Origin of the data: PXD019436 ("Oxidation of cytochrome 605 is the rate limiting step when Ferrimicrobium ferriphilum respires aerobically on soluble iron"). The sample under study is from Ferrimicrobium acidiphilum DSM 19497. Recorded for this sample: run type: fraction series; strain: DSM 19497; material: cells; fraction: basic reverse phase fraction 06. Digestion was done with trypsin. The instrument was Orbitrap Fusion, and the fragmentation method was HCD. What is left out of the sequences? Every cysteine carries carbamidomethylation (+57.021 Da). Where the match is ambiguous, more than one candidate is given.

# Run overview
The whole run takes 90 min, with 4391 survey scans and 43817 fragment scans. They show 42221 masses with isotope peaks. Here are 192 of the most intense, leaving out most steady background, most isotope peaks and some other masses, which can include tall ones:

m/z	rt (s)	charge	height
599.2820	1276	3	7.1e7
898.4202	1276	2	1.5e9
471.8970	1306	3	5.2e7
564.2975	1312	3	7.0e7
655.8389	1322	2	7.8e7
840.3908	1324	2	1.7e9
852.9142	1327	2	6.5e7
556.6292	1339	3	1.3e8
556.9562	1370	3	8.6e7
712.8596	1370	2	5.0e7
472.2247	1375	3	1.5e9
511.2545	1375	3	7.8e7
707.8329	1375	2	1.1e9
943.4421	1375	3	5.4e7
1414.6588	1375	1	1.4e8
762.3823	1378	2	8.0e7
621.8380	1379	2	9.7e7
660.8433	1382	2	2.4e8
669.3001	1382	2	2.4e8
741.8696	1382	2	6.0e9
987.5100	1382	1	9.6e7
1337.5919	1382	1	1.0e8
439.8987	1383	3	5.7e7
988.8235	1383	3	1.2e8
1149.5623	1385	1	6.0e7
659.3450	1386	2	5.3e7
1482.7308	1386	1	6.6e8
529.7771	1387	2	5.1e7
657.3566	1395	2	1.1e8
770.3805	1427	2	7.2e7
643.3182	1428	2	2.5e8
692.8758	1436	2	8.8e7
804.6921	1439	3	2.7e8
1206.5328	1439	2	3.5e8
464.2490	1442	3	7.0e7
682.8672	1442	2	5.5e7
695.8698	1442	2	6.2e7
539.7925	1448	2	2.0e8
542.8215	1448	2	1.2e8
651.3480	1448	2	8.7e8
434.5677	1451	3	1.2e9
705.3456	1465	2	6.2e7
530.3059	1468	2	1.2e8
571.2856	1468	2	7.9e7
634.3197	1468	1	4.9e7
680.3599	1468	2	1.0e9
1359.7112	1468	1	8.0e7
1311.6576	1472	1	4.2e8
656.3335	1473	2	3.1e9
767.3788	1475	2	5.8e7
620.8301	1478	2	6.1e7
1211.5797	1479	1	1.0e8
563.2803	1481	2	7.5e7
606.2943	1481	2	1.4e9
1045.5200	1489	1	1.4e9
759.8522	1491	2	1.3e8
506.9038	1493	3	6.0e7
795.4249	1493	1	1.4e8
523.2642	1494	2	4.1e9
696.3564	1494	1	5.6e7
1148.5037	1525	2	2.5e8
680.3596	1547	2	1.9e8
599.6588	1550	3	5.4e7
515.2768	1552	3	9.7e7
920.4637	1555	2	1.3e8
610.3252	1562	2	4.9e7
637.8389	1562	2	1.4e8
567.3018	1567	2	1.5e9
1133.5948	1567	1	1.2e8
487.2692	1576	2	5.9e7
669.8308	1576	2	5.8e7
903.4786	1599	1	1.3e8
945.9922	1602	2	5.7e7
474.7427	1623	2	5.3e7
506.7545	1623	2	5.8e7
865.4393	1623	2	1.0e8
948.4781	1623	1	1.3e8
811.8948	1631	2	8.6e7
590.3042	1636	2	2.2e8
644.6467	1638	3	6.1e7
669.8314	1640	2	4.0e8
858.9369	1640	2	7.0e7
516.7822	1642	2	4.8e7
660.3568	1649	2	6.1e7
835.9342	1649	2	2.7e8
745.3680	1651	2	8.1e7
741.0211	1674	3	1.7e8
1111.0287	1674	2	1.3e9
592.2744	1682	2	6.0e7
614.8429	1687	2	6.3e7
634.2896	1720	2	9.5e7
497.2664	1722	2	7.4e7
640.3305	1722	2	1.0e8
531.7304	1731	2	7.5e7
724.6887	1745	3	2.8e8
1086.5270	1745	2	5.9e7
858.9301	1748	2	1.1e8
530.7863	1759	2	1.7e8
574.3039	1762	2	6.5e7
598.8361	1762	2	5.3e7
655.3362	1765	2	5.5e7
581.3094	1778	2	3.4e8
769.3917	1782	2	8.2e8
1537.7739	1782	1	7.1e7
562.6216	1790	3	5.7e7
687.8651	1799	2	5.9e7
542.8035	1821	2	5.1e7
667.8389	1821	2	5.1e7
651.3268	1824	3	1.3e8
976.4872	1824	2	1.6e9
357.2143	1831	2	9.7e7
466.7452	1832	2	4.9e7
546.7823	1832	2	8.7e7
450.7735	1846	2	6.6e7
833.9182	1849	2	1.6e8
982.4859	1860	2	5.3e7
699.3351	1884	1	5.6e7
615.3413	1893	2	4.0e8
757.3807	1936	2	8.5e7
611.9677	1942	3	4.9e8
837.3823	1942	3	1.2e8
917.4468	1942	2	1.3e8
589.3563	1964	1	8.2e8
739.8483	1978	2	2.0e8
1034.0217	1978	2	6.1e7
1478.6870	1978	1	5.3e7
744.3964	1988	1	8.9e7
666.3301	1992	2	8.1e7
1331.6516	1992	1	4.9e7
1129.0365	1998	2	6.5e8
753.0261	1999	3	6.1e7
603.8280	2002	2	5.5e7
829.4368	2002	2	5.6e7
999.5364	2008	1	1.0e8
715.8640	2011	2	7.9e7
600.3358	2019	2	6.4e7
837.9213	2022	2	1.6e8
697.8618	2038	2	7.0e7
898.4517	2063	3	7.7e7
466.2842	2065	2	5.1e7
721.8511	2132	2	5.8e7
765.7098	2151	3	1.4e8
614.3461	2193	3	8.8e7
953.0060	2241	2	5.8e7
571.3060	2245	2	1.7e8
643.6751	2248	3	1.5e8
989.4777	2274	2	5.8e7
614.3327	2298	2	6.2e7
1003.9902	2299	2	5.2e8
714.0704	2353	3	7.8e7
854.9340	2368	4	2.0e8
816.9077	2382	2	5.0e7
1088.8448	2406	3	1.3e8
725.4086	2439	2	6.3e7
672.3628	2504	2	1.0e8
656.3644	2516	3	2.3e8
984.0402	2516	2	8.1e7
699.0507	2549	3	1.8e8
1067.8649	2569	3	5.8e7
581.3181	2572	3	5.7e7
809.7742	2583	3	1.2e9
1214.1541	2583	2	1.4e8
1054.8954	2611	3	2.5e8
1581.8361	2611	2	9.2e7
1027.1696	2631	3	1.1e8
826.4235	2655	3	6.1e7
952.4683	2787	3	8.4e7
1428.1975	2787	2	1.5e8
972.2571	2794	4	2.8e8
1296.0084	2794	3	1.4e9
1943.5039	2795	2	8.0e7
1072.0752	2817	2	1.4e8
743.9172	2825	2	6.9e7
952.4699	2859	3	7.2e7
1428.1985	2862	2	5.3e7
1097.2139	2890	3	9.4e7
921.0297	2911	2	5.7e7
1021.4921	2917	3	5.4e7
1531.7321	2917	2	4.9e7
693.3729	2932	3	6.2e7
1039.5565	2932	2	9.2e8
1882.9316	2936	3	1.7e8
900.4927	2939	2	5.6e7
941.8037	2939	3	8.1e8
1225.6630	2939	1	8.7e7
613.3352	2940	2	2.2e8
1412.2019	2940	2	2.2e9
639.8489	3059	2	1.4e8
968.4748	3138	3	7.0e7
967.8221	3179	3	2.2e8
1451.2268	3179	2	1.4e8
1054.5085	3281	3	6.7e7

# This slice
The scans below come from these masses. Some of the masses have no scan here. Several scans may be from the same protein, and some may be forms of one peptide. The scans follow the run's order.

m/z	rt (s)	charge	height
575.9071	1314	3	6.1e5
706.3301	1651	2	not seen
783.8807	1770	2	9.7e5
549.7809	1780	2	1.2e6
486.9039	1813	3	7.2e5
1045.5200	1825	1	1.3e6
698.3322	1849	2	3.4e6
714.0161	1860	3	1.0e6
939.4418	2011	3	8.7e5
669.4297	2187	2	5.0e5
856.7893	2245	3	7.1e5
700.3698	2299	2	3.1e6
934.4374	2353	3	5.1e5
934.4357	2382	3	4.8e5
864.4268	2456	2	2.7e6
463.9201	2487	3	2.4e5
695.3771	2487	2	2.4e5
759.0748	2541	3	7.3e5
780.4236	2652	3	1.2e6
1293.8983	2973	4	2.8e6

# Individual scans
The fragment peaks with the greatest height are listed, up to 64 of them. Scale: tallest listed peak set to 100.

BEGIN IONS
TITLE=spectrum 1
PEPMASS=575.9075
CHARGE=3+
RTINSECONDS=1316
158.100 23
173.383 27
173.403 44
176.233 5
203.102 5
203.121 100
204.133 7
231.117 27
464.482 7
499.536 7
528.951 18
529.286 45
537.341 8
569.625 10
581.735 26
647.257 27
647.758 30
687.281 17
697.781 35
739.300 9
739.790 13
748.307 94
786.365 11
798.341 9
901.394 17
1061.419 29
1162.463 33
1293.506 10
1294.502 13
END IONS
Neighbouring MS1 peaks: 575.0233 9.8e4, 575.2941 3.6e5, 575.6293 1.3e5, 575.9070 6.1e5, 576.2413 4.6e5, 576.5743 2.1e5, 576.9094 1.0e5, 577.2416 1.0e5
What it could be:
1. MVTTMTCDVCHGEGK | very high
Source protein: Chaperone protein DnaJ (dnaJ2, A0A0D8FSR9)
Marked peaks:
ion	m/z
internal TT	203.102
a2+	203.121
y2+	204.133
b2+	231.117
y10++	581.735
y11++	647.257
y11++ isotope	647.758
y6+	687.281
y12++	697.781
y13-H2O++	739.300
y13-NH3++	739.790
y13++	748.307
y7+	786.365
y8+	901.394
y9+	1061.419
y10+	1162.463
y11+	1293.506
y11+ isotope	1294.502

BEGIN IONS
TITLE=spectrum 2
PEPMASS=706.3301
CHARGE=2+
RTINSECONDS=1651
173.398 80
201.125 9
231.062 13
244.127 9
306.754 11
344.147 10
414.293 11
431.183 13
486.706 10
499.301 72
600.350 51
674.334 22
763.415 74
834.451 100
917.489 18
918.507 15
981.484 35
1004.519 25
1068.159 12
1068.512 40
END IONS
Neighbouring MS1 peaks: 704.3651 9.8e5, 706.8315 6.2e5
What it could be:
1. DDLSM[Oxidation]AYTPGVAR | very high
Source protein: NAD-dependent malic enzyme (FEAC_08740, A0A0D8FVY8)
Marked peaks:
ion	m/z
internal LS	201.125
b2+	231.062
b3+	344.147
b4+	431.183
y5+	499.301
y6+	600.350
precursor-CH4SO++	674.334
y7+	763.415
y8+	834.451
y9-CH4SO+	917.489
y9+	981.484
y10-CH4SO+	1004.519
y10+	1068.512

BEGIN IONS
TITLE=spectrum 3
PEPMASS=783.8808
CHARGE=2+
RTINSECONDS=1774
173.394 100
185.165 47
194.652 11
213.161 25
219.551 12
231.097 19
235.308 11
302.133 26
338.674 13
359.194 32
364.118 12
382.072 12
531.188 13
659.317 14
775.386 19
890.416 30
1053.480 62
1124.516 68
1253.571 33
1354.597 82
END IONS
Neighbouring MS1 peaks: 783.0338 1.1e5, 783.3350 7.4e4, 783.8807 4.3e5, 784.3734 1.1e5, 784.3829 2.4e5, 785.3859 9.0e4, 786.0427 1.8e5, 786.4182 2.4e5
What it could be:
1. LVTEAYDTLSDPDK | very high
Source protein: Chaperone protein DnaJ (dnaJ2, A0A0D8FSR9)
Marked peaks:
ion	m/z
a2+	185.165
b2+	213.161
internal TE	231.097
y3+	359.194
y7+	775.386
y8+	890.416
y9+	1053.480
y10+	1124.516
y12+	1354.597

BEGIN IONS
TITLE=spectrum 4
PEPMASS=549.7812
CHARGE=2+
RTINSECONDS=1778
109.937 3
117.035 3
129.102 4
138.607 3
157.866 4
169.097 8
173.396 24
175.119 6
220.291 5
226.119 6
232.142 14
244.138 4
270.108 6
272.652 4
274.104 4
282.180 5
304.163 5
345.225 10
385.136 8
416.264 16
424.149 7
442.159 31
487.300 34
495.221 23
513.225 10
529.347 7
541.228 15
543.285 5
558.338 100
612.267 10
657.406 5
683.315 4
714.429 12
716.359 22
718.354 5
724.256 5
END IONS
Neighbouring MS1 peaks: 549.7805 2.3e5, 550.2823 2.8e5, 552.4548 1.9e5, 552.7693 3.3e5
What it could be:
1. [Gln->pyro-Glu]-QGTDGVAAAIGR | very high
Source protein: Phosphoglycerate kinase (pgk, A0A0D8FUS2)
Marked peaks:
ion	m/z
y1+	175.119
y2+	232.142
b3+	270.108
internal GTD	274.104
y3+	345.225
b4+	385.136
y4+	416.264
b5-H2O+	424.149
b5+	442.159
y5+	487.300
b6+	541.228
y6+	558.338
b7+	612.267
y7+	657.406
y8+	714.429

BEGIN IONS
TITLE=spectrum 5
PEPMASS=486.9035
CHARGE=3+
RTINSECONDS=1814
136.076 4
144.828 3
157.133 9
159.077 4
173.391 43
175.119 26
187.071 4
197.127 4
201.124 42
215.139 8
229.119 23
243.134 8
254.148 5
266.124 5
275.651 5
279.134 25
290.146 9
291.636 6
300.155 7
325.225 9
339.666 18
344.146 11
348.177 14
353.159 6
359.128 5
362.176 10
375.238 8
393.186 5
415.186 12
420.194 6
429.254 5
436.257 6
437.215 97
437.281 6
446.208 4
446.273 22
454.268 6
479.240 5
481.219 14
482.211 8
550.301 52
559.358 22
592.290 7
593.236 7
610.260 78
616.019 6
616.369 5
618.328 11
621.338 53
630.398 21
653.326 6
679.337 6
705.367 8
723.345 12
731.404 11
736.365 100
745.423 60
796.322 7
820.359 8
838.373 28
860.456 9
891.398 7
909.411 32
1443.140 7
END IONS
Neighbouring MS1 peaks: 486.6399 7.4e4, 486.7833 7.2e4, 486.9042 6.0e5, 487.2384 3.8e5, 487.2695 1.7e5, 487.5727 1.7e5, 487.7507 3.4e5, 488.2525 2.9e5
What it could be:
1. GAHSQEIDALFDR | very high
Source protein: Putative glycosyltransferase EpsE (epsE2, A0A0D8FY87)
Marked peaks:
ion	m/z
internal DA-CO	159.077
y1+	175.119
internal DA	187.071
internal ID-CO	201.124
internal EI-CO	215.139
internal ID	229.119
internal EI	243.134
b3+	266.124
y4++	275.651
y2+	290.146
internal IDA	300.155
b4+	353.159
b7++	362.176
y3-NH3+	420.194
y3+	437.215
b9-H2O++	446.208
b5+	481.219
y4+	550.301
b6-NH3+	593.236
b6+	610.260
y5+	621.338
b7+	723.345
y6+	736.365
b8-H2O+	820.359
b8+	838.373
b9-H2O+	891.398
b9+	909.411

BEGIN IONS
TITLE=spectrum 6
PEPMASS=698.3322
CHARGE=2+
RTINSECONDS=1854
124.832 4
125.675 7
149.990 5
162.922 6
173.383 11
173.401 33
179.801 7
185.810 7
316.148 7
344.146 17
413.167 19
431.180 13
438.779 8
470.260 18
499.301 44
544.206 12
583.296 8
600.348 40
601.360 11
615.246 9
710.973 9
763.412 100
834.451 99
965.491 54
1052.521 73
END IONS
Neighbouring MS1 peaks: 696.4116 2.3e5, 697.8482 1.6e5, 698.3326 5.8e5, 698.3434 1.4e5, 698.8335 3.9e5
Relative to scan 2, the neutral mass is about 16.00 Da lighter. The peaks in common include scan 2's b3+, b4+, y5+, y6+, y7+ and y8+. Shifted by that mass: that scan's y9+ to 965.491, y10+ to 1052.521.
What it could be:
1. DDLSMAYTPGVAR | very high
Source protein: NAD-dependent malic enzyme (FEAC_08740, A0A0D8FVY8)
Marked peaks:
ion	m/z
a3+	316.148
b3+	344.146
b4-H2O+	413.167
b4+	431.180
y5+	499.301
b5-H2O+	544.206
y6+	600.348
b6-H2O+	615.246
y7+	763.412
y8+	834.451
y9+	965.491
y10+	1052.521

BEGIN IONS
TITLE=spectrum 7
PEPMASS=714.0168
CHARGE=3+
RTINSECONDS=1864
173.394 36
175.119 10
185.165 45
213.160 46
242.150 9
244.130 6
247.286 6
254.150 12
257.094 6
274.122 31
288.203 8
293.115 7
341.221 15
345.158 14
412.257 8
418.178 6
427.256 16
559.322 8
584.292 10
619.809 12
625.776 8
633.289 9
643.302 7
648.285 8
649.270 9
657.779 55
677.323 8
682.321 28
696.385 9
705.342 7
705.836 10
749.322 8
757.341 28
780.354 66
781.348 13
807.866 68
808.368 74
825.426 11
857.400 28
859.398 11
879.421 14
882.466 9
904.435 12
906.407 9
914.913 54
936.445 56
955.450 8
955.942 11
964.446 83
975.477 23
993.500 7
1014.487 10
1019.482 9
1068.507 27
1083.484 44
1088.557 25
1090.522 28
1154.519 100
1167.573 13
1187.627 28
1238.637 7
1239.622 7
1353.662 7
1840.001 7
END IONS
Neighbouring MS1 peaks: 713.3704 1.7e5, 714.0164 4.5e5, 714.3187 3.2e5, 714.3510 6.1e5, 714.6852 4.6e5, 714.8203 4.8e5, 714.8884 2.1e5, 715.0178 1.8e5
What it could be:
1. LVVDVTCN[Deamidated]AVNEEHAAELR | very high
Source protein: NAD-dependent malic enzyme (FEAC_08740, A0A0D8FVY8)
Marked peaks:
ion	m/z
y1+	175.119
a2+	185.165
b2+	213.160
y2+	288.203
b4+	427.256
y5+	559.322
y10++	584.292
y11++	619.809
y17+++	643.302
y12++	677.323
y6+	696.385
y13++	757.341
y14++	807.866
y14++ isotope	808.368
y7+	825.426
y15++	857.400
y16-NH3++	906.407
y16++	914.913
y8-H2O+	936.445
b9-H2O+	955.450
y17-NH3++	955.942
y17++	964.446
y9+	1068.507
y10+	1167.573

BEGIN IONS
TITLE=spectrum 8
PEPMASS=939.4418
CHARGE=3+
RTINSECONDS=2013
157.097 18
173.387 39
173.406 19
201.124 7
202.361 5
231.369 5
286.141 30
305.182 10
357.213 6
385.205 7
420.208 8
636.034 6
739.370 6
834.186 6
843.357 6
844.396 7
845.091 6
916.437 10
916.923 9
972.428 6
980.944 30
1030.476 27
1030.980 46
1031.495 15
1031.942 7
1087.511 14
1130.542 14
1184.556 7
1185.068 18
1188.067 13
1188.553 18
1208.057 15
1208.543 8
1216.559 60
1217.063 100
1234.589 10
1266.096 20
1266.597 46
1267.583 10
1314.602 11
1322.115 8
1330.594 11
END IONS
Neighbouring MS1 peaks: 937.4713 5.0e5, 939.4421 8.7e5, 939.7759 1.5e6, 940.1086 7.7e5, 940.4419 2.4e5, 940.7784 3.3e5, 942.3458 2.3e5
What it could be:
1. GVEVGDSLVEEQM[Oxidation]IDQCQHLLDTGK | high
Source protein: Phosphoglycerate kinase (pgk, A0A0D8FUS2)
Marked peaks:
ion	m/z
b2+	157.097
internal SL	201.124
b3+	286.141
y3+	305.182
a4+	357.213
b4+	385.205
y4+	420.208
b8-H2O+	739.370
y22+++	844.396
y15++	916.437
y16-NH3++	972.428
y16++	980.944
y17++	1030.476
y17++ isotope	1030.980
y19++	1130.542
y21-CH4SO++	1184.556
y20++	1188.067
y21-NH3++	1208.057
y21++	1216.559
y21++ isotope	1217.063
y22++	1266.096
y22++ isotope	1266.597
y11+	1314.602
y23-NH3++	1322.115
y23++	1330.594

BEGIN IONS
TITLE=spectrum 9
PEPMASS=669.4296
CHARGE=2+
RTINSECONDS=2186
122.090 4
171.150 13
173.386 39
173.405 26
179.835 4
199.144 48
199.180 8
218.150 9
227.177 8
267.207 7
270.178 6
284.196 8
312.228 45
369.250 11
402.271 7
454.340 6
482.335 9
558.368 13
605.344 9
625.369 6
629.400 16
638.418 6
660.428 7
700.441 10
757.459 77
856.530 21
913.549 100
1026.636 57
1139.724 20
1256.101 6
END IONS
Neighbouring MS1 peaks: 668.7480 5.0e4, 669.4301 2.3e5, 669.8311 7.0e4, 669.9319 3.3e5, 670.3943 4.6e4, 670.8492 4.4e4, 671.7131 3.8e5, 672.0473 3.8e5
What it could be:
1. VVILGVGAAGVAIAK | very high
Source protein: NAD-dependent malic enzyme (FEAC_08740, A0A0D8FVY8)
Marked peaks:
ion	m/z
a2+	171.150
b2+	199.144
internal IL-CO	199.180
y2+	218.150
internal IL	227.177
internal ILG	284.196
b3+	312.228
y4+	402.271
a5+	454.340
b5+	482.335
y6+	558.368
y7+	629.400
b7+	638.418
precursor-H2O++	660.428
y8+	700.441
y9+	757.459
y10+	856.530
y11+	913.549
y12+	1026.636
y13+	1139.724

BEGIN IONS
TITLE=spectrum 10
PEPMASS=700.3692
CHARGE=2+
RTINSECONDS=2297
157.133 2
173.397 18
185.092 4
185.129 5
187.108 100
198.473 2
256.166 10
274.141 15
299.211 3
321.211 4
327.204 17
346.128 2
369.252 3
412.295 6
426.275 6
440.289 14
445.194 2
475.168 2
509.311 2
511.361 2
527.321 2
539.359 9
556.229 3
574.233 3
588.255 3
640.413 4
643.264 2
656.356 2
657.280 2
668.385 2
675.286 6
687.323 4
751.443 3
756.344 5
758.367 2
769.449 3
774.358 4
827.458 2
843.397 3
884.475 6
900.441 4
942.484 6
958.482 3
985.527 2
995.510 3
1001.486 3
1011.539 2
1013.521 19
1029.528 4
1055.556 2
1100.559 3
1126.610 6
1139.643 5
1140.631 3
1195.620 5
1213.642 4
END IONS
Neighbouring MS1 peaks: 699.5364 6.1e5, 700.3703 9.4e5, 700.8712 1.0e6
What it could be:
1. ALAAIVTEDELSPA | very high
Source protein: NAD-dependent malic enzyme (FEAC_08740, A0A0D8FVY8)
Marked peaks:
ion	m/z
a2+	157.133
internal SP	185.092
b2+	185.129
y2+	187.108
b3+	256.166
y3+	274.141
a4+	299.211
b4+	327.204
internal TED	346.128
internal LAAI	369.252
a5+	412.295
b5+	440.289
internal VTED	445.194
internal TEDE	475.168
a6+	511.361
b6+	539.359
b7+	640.413
b8-H2O+	751.443
b8+	769.449
b9+	884.475
a10+	985.527
b10-H2O+	995.510
b10+	1013.521
b11+	1126.610
b12-H2O+	1195.620
b12+	1213.642

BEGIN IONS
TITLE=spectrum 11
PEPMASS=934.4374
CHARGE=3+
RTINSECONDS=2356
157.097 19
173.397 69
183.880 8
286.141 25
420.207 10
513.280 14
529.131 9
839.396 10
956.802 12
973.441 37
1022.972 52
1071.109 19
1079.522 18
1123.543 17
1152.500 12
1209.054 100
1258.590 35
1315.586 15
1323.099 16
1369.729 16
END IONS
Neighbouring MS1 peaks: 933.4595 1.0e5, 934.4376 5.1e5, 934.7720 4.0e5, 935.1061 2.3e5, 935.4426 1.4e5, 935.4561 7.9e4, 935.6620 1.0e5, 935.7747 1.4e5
What it could be:
1. GVEVGDSLVEEQMIDQCQ[Deamidated]HLLDTGK | low
2. GVEVGDSLVEEQMIDQ[Deamidated]CQHLLDTGK | low
3. GVEVGDSLVEEQ[Deamidated]MIDQCQHLLDTGK | very low
The doubt is over which residue is modified.
Source protein: Phosphoglycerate kinase (pgk, A0A0D8FUS2)
Marked peaks under the best match:
ion	m/z
b2+	157.097
b3+	286.141
y4+	420.207
y22+++	839.396
y16++	973.441
y17++	1022.972
y18++	1079.522
y21++	1209.054
y22++	1258.590
y11+	1315.586
y23++	1323.099

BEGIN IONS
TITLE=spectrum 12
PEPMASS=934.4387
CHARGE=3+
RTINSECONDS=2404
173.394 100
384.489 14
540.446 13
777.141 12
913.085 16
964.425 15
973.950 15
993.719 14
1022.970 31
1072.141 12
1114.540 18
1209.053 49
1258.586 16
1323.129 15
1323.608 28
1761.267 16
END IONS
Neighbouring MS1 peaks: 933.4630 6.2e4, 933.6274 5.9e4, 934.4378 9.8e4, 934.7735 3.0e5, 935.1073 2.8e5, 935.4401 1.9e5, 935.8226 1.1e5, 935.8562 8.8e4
What it could be:
1. GVEVGDSLVEEQMIDQCQ[Deamidated]HLLDTGK | very low
2. GVEVGDSLVEEQ[Deamidated]MIDQCQHLLDTGK | very low
3. GVEVGDSLVEEQMIDQ[Deamidated]CQHLLDTGK | very low
The doubt is over which residue is modified.
Source protein: Phosphoglycerate kinase (pgk, A0A0D8FUS2), if the peptide is right
Marked peaks under the best match:
ion	m/z
y16-H2O++	964.425
y17++	1022.970
y21++	1209.053
y22++	1258.586

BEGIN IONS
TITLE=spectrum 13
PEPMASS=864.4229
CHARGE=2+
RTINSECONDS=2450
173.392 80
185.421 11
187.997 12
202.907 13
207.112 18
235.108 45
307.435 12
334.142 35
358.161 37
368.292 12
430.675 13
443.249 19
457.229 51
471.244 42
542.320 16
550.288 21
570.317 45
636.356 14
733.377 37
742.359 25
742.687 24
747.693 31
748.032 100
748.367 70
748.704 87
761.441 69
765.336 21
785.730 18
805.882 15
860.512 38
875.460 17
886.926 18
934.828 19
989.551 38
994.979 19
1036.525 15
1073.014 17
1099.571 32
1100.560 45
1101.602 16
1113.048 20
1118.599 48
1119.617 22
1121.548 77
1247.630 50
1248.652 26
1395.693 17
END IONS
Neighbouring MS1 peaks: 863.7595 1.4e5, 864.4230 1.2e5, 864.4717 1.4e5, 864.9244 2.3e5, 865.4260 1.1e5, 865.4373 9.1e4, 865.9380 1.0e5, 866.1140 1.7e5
What it could be:
1. ADFFEEEVGLETTLK | high
Source protein: Depupylase (dop, A0A0D8FXJ8)
Marked peaks:
ion	m/z
b3+	334.142
y7+	761.441
y8+	860.512
y9+	989.551
y10+	1118.599
y11+	1247.630

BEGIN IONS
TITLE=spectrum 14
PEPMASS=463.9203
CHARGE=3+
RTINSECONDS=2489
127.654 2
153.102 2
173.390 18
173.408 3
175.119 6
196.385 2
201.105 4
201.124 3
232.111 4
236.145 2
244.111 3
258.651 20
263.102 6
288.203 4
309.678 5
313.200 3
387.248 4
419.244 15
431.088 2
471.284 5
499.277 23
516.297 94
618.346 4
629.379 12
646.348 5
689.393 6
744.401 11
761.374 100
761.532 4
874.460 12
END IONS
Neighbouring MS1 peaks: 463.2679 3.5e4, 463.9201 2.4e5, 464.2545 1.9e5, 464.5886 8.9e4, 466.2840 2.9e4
What it could be:
1. RVGWFDLPMLR | very high
Source protein: Adenylosuccinate synthetase (purA, A0A0D8FY96)
Marked peaks:
ion	m/z
y1+	175.119
y4++	258.651
internal FD	263.102
y2+	288.203
b3+	313.200
y3+	419.244
a4+	471.284
b4+	499.277
y4+	516.297
y5+	629.379
b5+	646.348
y6+	744.401
b6+	761.374
b7+	874.460

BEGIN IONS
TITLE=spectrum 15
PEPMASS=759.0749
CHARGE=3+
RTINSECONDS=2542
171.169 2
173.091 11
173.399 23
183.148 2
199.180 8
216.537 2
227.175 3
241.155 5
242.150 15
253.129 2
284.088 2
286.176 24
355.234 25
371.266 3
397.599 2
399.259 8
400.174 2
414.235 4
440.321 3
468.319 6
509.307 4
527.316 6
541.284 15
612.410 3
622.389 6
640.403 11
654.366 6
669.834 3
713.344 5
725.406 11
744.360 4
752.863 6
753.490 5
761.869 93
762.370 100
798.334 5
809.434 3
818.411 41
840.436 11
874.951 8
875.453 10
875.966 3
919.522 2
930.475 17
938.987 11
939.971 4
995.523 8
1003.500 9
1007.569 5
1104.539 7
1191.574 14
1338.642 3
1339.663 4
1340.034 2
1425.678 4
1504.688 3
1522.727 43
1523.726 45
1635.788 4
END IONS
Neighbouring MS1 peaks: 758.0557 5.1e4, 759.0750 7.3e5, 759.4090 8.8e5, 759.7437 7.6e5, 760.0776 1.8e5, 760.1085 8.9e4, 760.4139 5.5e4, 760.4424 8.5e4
What it could be:
1. TAILQLIPSFSTYDAIGTHAR | very high
Source protein: GDP-mannose:cellobiosyl-diphosphopolyprenol alpha-mannosyltransferase (aceC, A0A0D8FQH9)
Marked peaks:
ion	m/z
b2+	173.091
internal IL-CO	199.180
internal IL	227.175
internal LQ	242.150
b3+	286.176
internal ILQ	355.234
a4+	371.266
b4+	399.259
internal ILQL	468.319
b5-H2O+	509.307
b5+	527.316
y5+	541.284
a6+	612.410
b6-H2O+	622.389
b6+	640.403
y6+	654.366
y12++	669.834
y13++	713.344
y7+	725.406
y14-H2O++	752.863
b7+	753.490
y14++	761.869
y14++ isotope	762.370
y15++	818.411
y8+	840.436
y16++	874.951
y16++ isotope	875.453
y17-NH3++	930.475
y17++	938.987
y18++	995.523
y9+	1003.500
y10+	1104.539
y11+	1191.574
y12+	1338.642
y13+	1425.678
y14+	1522.727
y14+ isotope	1523.726
y15+	1635.788

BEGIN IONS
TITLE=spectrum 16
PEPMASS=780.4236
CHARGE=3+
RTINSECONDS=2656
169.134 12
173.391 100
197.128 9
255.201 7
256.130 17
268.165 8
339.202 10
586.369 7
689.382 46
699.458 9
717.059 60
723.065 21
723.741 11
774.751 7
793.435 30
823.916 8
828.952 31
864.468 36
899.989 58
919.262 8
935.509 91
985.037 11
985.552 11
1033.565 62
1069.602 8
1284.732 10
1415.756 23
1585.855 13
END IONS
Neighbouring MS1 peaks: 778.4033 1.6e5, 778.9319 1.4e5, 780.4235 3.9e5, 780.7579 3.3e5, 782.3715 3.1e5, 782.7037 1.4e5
What it could be:
1. ATTPVAAAAGIMSFDHVILIAGGR | high
Source protein: UDP-N-acetylmuramoylalanine--D-glutamate ligase (murD, A0A0D8FU34)
Marked peaks:
ion	m/z
internal PV-CO	169.134
internal PV	197.128
b3-H2O+	256.130
internal PVA	268.165
internal PVAA	339.202
y6+	586.369
y21+++	689.382
y7+	699.458
y22+++	723.065
precursor-NH3+++	774.751
y15++	793.435
y16++	828.952
y17++	864.468
y18++	899.989
y19++	935.509
y20++	985.037
y21++	1033.565
y13+	1415.756
y15+	1585.855

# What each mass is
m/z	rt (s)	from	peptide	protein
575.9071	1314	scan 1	MVTTMTCDVCHGEGK	dnaJ2
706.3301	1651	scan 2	DDLSM[Oxidation]AYTPGVAR	NAD-dependent malic enzyme (A0A0D8FVY8)
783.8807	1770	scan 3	LVTEAYDTLSDPDK	dnaJ2
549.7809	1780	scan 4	[Gln->pyro-Glu]-QGTDGVAAAIGR	pgk
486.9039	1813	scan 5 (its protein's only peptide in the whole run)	GAHSQEIDALFDR	epsE2 (rests on one peptide)
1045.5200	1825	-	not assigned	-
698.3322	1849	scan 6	DDLSMAYTPGVAR	NAD-dependent malic enzyme (A0A0D8FVY8)
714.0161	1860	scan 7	LVVDVTCN[Deamidated]AVNEEHAAELR	NAD-dependent malic enzyme (A0A0D8FVY8)
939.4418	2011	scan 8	GVEVGDSLVEEQM[Oxidation]IDQCQHLLDTGK	pgk
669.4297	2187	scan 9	VVILGVGAAGVAIAK	NAD-dependent malic enzyme (A0A0D8FVY8)
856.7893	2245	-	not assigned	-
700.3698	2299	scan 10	ALAAIVTEDELSPA	NAD-dependent malic enzyme (A0A0D8FVY8)
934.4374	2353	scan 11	GVEVGDSLVEEQMIDQCQ[Deamidated]HLLDTGK (site uncertain)	pgk
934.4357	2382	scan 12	GVEVGDSLVEEQMIDQCQ[Deamidated]HLLDTGK (only a guess)	pgk, if the peptide is right
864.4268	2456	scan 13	ADFFEEEVGLETTLK	dop
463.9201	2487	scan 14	RVGWFDLPMLR	purA
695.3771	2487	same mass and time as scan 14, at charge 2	RVGWFDLPMLR	purA
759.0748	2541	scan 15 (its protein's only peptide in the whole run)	TAILQLIPSFSTYDAIGTHAR	aceC (rests on one peptide)
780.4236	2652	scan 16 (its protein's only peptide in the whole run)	ATTPVAAAAGIMSFDHVILIAGGR	murD (rests on one peptide)
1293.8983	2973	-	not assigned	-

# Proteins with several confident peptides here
- Scans 1 and 3: 2 peptides of Chaperone protein DnaJ (dnaJ2, A0A0D8FSR9). These scans cover residues 47-60 and 179-193 of its 374 residues.
- Scans 2, 6, 7, 9 and 10: 4 peptides of NAD-dependent malic enzyme (FEAC_08740, A0A0D8FVY8). These scans cover residues 49-67, 106-118, 263-277 and 421-434 of its 460 residues.
- Scans 4, 8 and 11: 2 peptides of Phosphoglycerate kinase (pgk, A0A0D8FUS2). These scans cover residues 214-238 and 313-324 of its 380 residues. Scan 12 may belong here too.